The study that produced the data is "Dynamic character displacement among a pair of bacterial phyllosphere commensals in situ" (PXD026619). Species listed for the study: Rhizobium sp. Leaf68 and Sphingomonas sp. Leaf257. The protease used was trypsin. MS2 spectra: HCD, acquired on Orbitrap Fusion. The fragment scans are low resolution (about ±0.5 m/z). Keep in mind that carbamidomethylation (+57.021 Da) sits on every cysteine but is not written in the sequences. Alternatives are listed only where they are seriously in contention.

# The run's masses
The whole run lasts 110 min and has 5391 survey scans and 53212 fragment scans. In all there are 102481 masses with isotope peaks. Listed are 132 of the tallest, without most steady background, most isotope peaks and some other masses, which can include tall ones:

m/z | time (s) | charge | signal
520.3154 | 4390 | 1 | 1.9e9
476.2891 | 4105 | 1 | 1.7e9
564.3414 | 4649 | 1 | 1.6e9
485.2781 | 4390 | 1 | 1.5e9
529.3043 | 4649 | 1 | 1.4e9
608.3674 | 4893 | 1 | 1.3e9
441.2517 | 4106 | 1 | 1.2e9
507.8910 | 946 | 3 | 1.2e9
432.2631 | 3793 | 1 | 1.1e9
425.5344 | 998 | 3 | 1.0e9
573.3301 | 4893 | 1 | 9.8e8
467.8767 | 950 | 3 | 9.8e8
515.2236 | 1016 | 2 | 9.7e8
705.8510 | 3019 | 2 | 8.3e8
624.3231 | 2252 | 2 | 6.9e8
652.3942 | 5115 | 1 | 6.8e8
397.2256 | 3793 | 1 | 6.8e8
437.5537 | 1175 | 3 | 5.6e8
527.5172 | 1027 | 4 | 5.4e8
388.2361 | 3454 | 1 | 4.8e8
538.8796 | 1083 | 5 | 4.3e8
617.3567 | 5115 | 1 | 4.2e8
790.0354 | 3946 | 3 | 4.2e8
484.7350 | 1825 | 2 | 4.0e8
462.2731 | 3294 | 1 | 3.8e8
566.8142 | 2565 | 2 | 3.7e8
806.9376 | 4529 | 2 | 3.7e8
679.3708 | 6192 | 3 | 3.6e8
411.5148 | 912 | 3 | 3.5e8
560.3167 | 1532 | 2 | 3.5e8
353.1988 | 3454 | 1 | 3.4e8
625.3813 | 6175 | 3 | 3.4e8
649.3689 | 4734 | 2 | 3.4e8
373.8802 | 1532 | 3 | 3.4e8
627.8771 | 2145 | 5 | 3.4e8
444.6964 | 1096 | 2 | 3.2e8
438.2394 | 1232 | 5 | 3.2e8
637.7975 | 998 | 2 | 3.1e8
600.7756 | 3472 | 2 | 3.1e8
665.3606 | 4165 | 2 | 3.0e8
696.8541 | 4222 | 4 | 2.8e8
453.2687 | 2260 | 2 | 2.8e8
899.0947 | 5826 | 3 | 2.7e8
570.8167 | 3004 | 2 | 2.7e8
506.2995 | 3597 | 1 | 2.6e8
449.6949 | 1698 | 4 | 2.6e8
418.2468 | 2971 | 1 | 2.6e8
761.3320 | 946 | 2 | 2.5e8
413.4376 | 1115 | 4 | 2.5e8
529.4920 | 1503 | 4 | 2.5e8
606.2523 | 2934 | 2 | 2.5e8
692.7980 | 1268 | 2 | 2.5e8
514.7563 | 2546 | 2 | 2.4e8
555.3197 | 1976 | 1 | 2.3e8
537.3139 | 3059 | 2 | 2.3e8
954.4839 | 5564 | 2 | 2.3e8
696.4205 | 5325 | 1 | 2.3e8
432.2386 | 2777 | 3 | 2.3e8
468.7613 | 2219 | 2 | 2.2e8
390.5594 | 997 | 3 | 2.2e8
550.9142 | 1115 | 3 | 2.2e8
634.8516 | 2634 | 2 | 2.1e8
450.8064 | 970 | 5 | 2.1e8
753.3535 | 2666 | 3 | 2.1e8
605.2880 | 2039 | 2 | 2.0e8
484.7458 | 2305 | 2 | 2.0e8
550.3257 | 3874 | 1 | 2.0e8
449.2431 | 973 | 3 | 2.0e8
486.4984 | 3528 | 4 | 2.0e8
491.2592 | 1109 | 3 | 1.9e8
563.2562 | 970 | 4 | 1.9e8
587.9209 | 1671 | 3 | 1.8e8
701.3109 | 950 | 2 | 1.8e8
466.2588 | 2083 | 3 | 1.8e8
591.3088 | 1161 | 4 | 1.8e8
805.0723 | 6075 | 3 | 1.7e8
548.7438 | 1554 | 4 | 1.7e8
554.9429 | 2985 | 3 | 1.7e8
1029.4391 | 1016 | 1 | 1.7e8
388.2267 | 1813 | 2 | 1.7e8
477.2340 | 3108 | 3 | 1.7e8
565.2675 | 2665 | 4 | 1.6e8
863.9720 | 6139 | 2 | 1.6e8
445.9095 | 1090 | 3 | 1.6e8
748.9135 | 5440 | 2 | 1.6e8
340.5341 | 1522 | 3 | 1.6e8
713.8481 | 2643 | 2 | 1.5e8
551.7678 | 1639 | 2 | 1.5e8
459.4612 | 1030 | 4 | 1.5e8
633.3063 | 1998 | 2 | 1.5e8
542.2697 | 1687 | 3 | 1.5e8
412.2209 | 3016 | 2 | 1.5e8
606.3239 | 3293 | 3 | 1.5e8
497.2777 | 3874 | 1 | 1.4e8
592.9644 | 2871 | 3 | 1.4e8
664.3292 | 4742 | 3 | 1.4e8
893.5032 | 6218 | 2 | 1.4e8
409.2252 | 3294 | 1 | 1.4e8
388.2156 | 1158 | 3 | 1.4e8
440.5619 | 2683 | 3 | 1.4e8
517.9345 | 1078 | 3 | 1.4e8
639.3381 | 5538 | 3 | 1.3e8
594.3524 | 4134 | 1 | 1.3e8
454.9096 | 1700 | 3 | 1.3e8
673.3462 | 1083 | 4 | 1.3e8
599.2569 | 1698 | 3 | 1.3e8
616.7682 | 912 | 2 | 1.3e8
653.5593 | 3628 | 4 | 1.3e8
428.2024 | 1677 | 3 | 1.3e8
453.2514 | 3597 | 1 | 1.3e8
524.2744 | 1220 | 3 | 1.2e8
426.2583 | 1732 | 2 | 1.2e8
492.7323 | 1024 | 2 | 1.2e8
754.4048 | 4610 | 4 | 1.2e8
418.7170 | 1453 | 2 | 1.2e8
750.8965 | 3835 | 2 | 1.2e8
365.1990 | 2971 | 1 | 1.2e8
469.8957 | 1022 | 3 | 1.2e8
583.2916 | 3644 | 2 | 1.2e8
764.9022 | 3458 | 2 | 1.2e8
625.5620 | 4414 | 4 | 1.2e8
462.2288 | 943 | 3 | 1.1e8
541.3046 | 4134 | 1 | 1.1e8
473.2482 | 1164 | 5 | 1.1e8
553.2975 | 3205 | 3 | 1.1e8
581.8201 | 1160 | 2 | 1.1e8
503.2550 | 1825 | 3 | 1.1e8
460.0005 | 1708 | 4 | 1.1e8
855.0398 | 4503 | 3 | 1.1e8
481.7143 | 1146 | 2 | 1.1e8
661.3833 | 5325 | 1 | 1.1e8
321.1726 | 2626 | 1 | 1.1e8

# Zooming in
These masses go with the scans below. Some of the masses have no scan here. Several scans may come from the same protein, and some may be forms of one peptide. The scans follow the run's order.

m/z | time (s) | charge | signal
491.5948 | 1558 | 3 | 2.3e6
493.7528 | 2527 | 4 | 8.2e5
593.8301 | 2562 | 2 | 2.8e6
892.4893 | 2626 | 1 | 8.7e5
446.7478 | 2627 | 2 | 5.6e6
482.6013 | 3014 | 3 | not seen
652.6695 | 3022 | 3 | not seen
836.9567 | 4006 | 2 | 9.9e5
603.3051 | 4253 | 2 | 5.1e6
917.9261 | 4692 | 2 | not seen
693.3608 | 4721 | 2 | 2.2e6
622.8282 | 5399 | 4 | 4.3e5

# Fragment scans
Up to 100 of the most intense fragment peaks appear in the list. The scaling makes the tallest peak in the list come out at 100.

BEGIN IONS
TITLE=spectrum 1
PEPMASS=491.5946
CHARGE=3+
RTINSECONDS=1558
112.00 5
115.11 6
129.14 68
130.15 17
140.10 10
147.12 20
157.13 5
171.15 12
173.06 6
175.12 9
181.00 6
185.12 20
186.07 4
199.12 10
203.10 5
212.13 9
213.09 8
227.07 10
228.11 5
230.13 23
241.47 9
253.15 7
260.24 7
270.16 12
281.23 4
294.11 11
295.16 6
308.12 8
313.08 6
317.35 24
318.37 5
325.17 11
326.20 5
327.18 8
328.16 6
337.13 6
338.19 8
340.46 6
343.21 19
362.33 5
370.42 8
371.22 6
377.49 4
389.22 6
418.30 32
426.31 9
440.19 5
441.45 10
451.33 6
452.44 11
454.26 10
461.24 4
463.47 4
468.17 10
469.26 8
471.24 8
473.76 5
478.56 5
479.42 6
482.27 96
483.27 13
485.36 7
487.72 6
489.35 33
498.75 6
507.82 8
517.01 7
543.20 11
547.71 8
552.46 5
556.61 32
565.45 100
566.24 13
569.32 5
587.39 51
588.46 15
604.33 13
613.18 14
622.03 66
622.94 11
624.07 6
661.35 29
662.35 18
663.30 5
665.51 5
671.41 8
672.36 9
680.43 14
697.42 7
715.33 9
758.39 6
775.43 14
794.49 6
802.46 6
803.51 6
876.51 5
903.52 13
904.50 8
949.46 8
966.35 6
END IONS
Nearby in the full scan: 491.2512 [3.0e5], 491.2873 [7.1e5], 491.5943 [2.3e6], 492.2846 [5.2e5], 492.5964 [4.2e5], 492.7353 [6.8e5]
Top candidate: ETLRPTNGDATGLK
Confidence in the match: firm
Protein: Lipoprotein (HKX05_09575, A0A7Y7QXI1, Sphingomonas sanguinis)
Assignments:
- 129.14: y1-H2O
- 147.12: y1
- 203.10: a2
- 260.24: y2
- 317.35: y3
- 418.30: y4
- 426.31: b8-H2O²⁺
- 482.27: b4-H2O
- 489.35: y5
- 565.45: y11²⁺
- 604.33: y6
- 622.03: y12²⁺
- 661.35: y7
- 672.36: y13²⁺
- 680.43: b6-H2O
- 775.43: y8
- 794.49: b7-H2O
- 876.51: y9

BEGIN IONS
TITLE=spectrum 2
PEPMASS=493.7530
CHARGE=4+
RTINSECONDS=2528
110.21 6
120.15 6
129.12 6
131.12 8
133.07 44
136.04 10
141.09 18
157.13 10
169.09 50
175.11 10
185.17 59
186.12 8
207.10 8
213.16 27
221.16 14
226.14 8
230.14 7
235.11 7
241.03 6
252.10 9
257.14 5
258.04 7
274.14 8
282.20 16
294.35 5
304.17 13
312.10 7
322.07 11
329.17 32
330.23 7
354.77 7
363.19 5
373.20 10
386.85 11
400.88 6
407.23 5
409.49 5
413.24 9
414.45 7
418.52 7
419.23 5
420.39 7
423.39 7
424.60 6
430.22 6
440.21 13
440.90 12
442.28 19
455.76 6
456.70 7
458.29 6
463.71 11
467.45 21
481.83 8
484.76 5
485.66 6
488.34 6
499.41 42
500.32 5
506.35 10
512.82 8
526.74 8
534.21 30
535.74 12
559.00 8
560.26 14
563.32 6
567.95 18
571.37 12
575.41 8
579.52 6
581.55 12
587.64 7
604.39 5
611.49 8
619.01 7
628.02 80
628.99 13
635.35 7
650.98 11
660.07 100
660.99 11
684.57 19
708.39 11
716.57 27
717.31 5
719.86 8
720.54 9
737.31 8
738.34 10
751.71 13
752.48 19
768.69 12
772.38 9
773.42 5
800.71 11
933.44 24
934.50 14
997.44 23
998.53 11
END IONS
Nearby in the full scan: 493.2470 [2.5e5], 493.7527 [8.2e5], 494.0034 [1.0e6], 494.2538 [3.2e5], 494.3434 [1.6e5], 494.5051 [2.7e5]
Top candidate: VLCPALPSHPQHELAM[+15.9949]R
Confidence in the match: firm
Protein: O-succinylhomoserine sulfhydrylase (metZ, A0ABU5LU80, Sphingomonas sanguinis)
Assignments:
- 110.21: imm. H
- 157.13: y1-H2O
- 175.11: y1
- 185.17: a2
- 213.16: b2
- 304.17: y2-H2O
- 322.07: y2
- 373.20: b3
- 386.85: y6²⁺
- 499.41: y8²⁺
- 506.35: y4
- 534.21: y14³⁺
- 567.95: y9²⁺
- 611.49: y10²⁺
- 635.35: y5
- 660.07: y11²⁺
- 716.57: y12²⁺
- 772.38: y6
- 773.42: y6+i
- 800.71: y14²⁺
- 997.44: y8
- 998.53: y8+i

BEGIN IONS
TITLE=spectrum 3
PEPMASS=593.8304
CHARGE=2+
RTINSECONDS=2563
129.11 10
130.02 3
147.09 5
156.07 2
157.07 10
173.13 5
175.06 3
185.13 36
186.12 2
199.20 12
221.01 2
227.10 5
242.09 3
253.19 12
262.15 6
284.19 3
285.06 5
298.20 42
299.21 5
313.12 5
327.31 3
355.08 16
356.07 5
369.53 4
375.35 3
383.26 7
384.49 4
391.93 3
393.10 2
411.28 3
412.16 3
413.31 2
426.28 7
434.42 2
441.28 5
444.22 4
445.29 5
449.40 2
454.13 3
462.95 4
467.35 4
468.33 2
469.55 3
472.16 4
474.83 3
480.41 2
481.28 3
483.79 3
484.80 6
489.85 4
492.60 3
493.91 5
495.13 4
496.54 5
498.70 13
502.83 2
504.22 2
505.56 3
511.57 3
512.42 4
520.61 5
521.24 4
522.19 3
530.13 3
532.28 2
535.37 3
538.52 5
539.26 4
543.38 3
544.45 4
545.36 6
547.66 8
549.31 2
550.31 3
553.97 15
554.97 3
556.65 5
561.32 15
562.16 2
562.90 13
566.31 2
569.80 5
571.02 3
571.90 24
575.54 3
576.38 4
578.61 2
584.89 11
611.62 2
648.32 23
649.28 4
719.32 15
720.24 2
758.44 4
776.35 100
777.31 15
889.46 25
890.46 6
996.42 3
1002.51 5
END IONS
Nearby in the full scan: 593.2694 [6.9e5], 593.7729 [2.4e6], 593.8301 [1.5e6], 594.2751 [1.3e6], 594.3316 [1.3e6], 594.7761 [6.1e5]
Top candidate: IALIGASGNAGSR
Confidence in the match: firm
Protein: NAD(P)-dependent oxidoreductase (N4G62_06405, A0ABU5LP02, Sphingomonas sanguinis)
Assignments:
- 157.07: y1-H2O or a2
- 175.06: y1
- 185.13: b2
- 262.15: y2
- 298.20: b3
- 383.26: a4
- 411.28: b4
- 504.22: y5
- 539.26: b6
- 561.32: y6
- 562.16: y6+i
- 584.89: prec-H2O²⁺
- 648.32: y7
- 649.28: y7+i
- 719.32: y8
- 720.24: y8+i
- 776.35: y9
- 777.31: y9+i
- 889.46: y10
- 890.46: y10+i
- 1002.51: y11

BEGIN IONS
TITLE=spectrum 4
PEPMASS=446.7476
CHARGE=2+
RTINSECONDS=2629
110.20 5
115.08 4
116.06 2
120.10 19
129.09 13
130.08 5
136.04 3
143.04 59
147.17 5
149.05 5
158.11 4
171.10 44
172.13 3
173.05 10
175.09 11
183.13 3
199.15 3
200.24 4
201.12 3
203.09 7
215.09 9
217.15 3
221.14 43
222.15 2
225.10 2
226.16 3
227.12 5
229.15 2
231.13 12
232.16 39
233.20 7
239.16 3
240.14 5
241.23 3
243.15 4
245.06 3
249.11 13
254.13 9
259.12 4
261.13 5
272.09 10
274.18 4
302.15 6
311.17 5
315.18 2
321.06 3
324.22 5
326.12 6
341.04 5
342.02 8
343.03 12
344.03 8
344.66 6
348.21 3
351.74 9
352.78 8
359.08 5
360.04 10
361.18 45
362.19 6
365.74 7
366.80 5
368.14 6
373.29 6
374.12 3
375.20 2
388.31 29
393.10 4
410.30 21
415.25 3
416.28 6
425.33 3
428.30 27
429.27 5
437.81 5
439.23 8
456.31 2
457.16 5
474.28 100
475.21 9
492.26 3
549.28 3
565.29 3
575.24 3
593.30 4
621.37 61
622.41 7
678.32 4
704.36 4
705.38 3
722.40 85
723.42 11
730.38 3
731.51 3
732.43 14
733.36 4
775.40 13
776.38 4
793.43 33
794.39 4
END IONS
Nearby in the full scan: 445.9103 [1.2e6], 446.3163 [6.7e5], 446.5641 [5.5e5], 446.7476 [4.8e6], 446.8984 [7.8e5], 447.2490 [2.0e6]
Top candidate: VATFLEGR
Confidence in the match: firm
Protein: O-succinylhomoserine sulfhydrylase (metZ, A0ABU5LU80, Sphingomonas sanguinis)
Assignments:
- 120.10: imm. F
- 143.04: a2
- 158.11: y1-NH3
- 171.10: b2
- 175.09: y1
- 215.09: y2-NH3
- 232.16: y2
- 254.13: b3-H2O
- 272.09: b3
- 361.18: y3
- 362.19: y3+i
- 388.31: y7-H2O²⁺
- 456.31: y4-H2O
- 474.28: y4
- 475.21: y4+i
- 621.37: y5
- 622.41: y5+i
- 704.36: y6-H2O
- 722.40: y6
- 723.42: y6+i
- 775.40: y7-H2O
- 793.43: y7
- 794.39: y7+i

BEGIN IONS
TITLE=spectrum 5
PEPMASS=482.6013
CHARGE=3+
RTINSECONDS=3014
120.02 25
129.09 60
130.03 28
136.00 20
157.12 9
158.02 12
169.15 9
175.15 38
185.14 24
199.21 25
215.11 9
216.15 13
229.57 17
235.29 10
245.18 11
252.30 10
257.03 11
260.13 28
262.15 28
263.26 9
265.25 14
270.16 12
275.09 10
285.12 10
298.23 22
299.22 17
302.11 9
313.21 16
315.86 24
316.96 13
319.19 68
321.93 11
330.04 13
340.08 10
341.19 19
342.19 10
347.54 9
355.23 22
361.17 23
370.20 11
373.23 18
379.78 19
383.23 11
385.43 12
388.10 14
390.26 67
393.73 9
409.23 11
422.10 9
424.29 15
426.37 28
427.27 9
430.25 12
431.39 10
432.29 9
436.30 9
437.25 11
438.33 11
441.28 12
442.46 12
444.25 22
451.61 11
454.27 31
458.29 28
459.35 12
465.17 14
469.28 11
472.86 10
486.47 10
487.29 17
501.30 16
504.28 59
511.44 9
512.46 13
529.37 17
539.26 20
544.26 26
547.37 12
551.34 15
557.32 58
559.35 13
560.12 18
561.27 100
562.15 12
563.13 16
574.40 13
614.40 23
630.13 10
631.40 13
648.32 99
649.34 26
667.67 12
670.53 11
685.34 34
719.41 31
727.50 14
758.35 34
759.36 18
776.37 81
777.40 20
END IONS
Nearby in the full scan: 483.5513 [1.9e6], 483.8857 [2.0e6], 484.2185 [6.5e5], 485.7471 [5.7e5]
Against scan 3, this peptide measures about 259.14 Da heavier. Shared peaks include that scan's y1, y2, y5, y6, y7, y8 and y9. Shifted by that mass: that scan's b2 to 444.25 (b4 here), b3 to 557.32 (b5 here), b4 to 670.53 (b6 here).
Top candidate: MKIALIGASGNAGSR
Confidence in the match: firm
Protein: NAD(P)-dependent oxidoreductase (N4G62_06405, A0ABU5LP02, Sphingomonas sanguinis)
Assignments:
- 157.12: y1-H2O
- 175.15: y1
- 245.18: y2-NH3
- 260.13: b2
- 262.15: y2
- 319.19: y3
- 355.23: b3-H2O or b7-H2O²⁺
- 373.23: b3
- 390.26: y4
- 444.25: b4
- 487.29: y5-NH3
- 504.28: y5
- 557.32: b5
- 561.27: y6
- 562.15: y6+i
- 648.32: y7
- 649.34: y7+i
- 670.53: b6
- 719.41: y8
- 727.50: b7
- 776.37: y9
- 777.40: y9+i

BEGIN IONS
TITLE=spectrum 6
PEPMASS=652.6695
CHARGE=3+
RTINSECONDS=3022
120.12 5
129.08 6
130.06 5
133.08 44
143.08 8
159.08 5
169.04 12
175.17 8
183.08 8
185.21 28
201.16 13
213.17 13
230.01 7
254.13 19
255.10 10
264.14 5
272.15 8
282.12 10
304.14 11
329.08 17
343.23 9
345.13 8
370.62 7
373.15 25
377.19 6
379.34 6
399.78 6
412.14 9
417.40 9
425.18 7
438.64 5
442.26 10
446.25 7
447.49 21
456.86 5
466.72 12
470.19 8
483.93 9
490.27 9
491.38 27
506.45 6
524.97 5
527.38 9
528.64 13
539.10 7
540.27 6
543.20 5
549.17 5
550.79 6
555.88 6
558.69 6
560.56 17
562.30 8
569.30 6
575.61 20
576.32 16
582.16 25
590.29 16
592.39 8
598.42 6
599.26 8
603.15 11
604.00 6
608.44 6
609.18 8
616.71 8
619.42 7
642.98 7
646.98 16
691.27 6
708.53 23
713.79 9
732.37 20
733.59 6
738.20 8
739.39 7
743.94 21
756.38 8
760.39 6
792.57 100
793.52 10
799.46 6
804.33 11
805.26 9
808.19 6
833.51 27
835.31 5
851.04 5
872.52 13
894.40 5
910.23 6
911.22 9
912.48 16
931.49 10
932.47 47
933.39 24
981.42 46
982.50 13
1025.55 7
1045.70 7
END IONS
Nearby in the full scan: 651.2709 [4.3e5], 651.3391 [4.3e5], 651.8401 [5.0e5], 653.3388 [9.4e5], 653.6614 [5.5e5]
Compared with scan 2, this peptide measures about 16.00 Da lighter. Shared peaks include scan 2's b2, b3 and y1. Shifted by that mass, divided by the ion's charge: that scan's y4 to 490.27, y5 to 619.42, y6 to 756.38, y8 to 981.42, y8²⁺ to 491.38.
Top candidate: VLCPALPSHPQHELAMR
Confidence in the match: firm
Protein: O-succinylhomoserine sulfhydrylase (metZ, A0ABU5LU80, Sphingomonas sanguinis)
Assignments:
- 175.17: y1
- 185.21: a2
- 213.17: b2
- 345.13: a3
- 373.15: b3
- 377.19: y3
- 470.19: b4
- 490.27: y4
- 491.38: y8²⁺
- 582.16: y15³⁺
- 603.15: y10²⁺
- 619.42: y5
- 646.98: prec-H2O³⁺
- 708.53: y12²⁺
- 743.94: y13²⁺
- 756.38: y6
- 792.57: y14²⁺
- 872.52: y15²⁺
- 981.42: y8
- 982.50: y8+i

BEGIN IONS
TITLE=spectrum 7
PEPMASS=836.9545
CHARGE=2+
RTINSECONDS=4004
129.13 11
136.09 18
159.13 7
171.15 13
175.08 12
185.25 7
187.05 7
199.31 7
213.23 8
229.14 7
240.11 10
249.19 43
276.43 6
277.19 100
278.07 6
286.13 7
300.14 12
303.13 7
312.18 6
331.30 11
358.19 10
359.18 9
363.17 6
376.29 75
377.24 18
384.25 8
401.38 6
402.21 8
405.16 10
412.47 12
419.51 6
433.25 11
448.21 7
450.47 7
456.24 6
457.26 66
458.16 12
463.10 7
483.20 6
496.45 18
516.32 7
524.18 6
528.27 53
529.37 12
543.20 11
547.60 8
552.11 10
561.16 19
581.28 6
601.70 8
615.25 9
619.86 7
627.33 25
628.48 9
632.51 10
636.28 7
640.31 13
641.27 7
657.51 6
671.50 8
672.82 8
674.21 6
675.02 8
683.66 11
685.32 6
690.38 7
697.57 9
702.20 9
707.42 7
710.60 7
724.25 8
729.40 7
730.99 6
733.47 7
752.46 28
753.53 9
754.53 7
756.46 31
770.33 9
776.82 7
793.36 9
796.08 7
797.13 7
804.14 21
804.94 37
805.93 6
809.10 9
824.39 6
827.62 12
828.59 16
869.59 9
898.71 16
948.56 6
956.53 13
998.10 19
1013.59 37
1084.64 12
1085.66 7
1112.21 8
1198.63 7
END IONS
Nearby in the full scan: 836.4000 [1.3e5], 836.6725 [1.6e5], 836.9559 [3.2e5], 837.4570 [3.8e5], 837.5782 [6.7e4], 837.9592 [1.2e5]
Top candidate: YLVVGGAGSLEVAPGQR
Confidence in the match: firm
Protein: NAD(P)-dependent oxidoreductase (N4G62_06405, A0ABU5LP02, Sphingomonas sanguinis)
Assignments:
- 175.08: y1
- 249.19: a2
- 277.19: b2
- 286.13: y2-NH3
- 303.13: y2
- 358.19: b3-H2O
- 376.29: b3
- 377.24: b3+i
- 457.26: y4
- 458.16: y4+i
- 528.27: y5
- 529.37: y5+i
- 627.33: y6
- 628.48: y6+i
- 756.46: y7
- 869.59: y8
- 956.53: y9
- 1013.59: y10
- 1084.64: y11
- 1085.66: y11+i

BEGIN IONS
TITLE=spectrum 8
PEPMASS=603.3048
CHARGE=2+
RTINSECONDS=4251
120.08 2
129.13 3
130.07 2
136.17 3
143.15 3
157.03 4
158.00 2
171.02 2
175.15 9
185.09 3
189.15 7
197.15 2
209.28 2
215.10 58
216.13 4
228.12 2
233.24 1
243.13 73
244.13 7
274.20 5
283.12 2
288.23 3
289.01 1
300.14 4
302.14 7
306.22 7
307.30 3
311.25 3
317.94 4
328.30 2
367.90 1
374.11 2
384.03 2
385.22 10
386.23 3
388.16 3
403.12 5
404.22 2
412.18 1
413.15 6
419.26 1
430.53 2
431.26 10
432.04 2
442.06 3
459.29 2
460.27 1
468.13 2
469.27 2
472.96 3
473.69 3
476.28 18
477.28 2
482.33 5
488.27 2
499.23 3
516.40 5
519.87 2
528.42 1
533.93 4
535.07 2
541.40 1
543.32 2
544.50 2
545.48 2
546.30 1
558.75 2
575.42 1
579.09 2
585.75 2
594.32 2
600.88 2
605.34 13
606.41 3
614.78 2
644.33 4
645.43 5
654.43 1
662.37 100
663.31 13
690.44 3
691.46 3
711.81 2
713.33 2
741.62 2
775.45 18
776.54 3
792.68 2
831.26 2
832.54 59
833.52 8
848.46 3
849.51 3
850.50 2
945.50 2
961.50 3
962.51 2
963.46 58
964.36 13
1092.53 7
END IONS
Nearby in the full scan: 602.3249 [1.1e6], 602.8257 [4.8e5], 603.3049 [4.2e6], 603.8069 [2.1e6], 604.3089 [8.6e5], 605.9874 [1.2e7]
Top candidate: IEMGIGEGMLR
Confidence in the match: firm
Protein: O-succinylhomoserine sulfhydrylase (metZ, A0ABU5LU80, Sphingomonas sanguinis)
Assignments:
- 175.15: y1
- 215.10: a2
- 243.13: b2
- 288.23: y2
- 374.11: b3
- 413.15: b4-H2O
- 431.26: b4
- 459.29: y4-NH3
- 476.28: y4
- 477.28: y4+i
- 605.34: y5
- 606.41: y5+i
- 644.33: y6-H2O
- 645.43: y6-NH3
- 662.37: y6
- 663.31: y6+i
- 775.45: y7
- 776.54: y7+i
- 832.54: y8
- 833.52: y8+i
- 963.46: y9
- 964.36: y9+i
- 1092.53: y10

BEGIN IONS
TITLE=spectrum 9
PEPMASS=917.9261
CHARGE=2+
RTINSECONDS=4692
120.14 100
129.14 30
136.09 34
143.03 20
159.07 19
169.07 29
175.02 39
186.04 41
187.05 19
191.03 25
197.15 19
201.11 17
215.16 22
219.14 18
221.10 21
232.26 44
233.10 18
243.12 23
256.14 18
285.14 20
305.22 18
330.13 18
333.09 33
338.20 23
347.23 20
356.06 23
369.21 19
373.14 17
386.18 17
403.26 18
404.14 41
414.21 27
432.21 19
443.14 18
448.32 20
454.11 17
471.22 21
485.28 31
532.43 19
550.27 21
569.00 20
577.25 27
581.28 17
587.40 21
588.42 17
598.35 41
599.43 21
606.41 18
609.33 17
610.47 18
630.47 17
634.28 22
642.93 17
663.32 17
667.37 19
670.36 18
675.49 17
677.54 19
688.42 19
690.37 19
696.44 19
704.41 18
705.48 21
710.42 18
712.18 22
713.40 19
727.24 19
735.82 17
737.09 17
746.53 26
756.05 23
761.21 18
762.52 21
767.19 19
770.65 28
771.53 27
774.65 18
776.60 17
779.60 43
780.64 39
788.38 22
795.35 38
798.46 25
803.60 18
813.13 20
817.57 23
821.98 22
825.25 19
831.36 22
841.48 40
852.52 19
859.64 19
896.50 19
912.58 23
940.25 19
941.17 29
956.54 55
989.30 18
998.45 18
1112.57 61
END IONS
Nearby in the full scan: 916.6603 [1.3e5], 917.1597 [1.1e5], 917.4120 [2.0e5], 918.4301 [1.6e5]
Top candidate: SMGGVGYAGVDNELFYR
Confidence in the match: firm
Protein: NAD(P) transhydrogenase subunit beta (N4G62_04000, A0ABU5LMM6, Sphingomonas sanguinis)
Assignments:
- 120.14: imm. F
- 136.09: imm. Y
- 175.02: y1
- 191.03: a2
- 201.11: b2-H2O
- 219.14: b2
- 333.09: b4
- 338.20: y2
- 414.21: b5-H2O
- 432.21: b5
- 471.22: b6-H2O
- 485.28: y3
- 598.35: y4
- 599.43: y4+i
- 634.28: b7-H2O
- 710.42: y5-NH3
- 841.48: y6
- 956.54: y7
- 1112.57: y9

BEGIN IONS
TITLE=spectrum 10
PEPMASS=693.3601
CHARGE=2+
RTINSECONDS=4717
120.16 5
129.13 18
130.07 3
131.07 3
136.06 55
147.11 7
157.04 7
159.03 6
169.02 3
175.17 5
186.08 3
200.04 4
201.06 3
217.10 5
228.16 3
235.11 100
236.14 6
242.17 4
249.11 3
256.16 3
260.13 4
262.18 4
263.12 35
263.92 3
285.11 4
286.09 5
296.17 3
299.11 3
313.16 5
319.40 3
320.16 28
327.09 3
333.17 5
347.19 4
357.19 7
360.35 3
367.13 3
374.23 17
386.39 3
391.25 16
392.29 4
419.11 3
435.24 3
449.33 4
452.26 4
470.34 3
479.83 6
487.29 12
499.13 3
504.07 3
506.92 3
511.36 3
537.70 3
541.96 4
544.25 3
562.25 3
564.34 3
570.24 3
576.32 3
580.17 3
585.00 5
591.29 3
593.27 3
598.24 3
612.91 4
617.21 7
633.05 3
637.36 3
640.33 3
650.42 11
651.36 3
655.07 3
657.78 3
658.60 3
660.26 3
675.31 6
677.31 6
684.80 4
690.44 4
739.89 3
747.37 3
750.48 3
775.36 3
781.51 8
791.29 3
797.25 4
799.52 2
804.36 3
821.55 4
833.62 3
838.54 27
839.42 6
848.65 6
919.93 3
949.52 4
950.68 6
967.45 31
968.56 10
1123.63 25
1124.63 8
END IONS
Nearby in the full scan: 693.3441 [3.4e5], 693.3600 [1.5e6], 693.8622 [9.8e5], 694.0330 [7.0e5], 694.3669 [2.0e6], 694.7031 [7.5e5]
Top candidate: YVGVEGMYLNIK
Confidence in the match: firm
Protein: Lipoprotein (HKX05_09575, A0A7Y7QXI1, Sphingomonas sanguinis)
Assignments:
- 129.13: y1-H2O
- 147.11: y1
- 235.11: a2
- 242.17: y2-H2O
- 260.13: y2
- 263.12: b2
- 320.16: b3
- 357.19: y3-NH3
- 374.23: y3
- 391.25: a4 or y6²⁺
- 470.34: y4-NH3
- 487.29: y4
- 650.42: y5
- 651.36: y5+i
- 781.51: y6
- 838.54: y7
- 839.42: y7+i
- 949.52: y8-H2O
- 967.45: y8
- 968.56: y8+i
- 1123.63: y10
- 1124.63: y10+i

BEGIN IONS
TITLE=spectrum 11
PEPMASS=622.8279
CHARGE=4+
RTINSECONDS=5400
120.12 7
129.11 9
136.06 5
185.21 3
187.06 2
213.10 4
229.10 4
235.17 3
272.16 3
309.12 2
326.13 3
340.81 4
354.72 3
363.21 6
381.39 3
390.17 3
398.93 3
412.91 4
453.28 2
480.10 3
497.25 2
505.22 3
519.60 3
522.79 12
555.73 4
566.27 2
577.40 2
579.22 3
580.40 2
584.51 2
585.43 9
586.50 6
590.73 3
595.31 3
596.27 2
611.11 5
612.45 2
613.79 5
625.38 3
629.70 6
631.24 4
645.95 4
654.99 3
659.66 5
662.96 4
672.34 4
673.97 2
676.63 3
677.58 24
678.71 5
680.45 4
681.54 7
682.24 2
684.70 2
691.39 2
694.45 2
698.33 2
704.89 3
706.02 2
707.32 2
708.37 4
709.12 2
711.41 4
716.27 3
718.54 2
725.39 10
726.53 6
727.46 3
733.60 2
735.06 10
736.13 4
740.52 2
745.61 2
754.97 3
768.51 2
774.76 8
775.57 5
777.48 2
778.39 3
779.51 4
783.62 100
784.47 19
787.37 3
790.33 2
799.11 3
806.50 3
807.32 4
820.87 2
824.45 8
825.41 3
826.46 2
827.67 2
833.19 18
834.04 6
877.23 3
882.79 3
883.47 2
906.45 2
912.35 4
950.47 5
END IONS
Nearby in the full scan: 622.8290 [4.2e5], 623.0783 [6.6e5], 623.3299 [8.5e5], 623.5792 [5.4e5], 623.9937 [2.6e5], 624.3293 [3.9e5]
Top candidate: IDGGGPNNVVPDLAMLHVNFRPR
Confidence in the match: firm
Protein: Hydrolase (HKX05_06715, A0A7Y7UPV6, Sphingomonas sanguinis)
Assignments:
- 120.12: imm. F
- 229.10: b2
- 272.16: y2
- 497.25: b6
- 522.79: y13³⁺
- 585.43: y9²⁺
- 677.58: y11²⁺
- 725.39: b8
- 726.53: b8+i
- 735.06: y12²⁺
- 783.62: y13²⁺
- 824.45: b9
- 825.41: b9+i
- 833.19: y14²⁺

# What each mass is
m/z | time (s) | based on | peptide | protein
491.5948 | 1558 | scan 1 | ETLRPTNGDATGLK | Lipoprotein (A0A7Y7QXI1)
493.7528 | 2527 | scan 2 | VLCPALPSHPQHELAM[+15.9949]R | metZ
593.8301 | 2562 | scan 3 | IALIGASGNAGSR | NAD(P)-dependent oxidoreductase (A0ABU5LP02)
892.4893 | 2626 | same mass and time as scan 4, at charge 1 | VATFLEGR | metZ
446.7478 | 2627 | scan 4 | VATFLEGR | metZ
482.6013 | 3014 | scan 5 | MKIALIGASGNAGSR | NAD(P)-dependent oxidoreductase (A0ABU5LP02)
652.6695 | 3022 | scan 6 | VLCPALPSHPQHELAMR | metZ
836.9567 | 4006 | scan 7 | YLVVGGAGSLEVAPGQR | NAD(P)-dependent oxidoreductase (A0ABU5LP02)
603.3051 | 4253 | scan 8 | IEMGIGEGMLR | metZ
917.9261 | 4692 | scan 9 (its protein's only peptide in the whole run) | SMGGVGYAGVDNELFYR | NAD(P) transhydrogenase subunit beta (A0ABU5LMM6) (rests on one peptide)
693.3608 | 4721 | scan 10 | YVGVEGMYLNIK | Lipoprotein (A0A7Y7QXI1)
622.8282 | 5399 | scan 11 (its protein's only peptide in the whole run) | IDGGGPNNVVPDLAMLHVNFRPR | Hydrolase (A0A7Y7UPV6) (rests on one peptide)

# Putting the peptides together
- Scans 1 and 10: 2 peptides of Lipoprotein (HKX05_09575, A0A7Y7QXI1, Sphingomonas sanguinis). These scans cover residues 65-76 and 116-129 of its 149 residues.
- Scans 2, 4, 6 and 8: 3 peptides of O-succinylhomoserine sulfhydrylase (metZ, A0ABU5LU80, Sphingomonas sanguinis). These scans cover residues 281-288, 292-308 and 368-378 of its 402 residues.
- Scans 3, 5 and 7: 3 peptides of NAD(P)-dependent oxidoreductase (N4G62_06405, A0ABU5LP02, Sphingomonas sanguinis). These scans cover residues 1-15 and 92-108 of its 202 residues.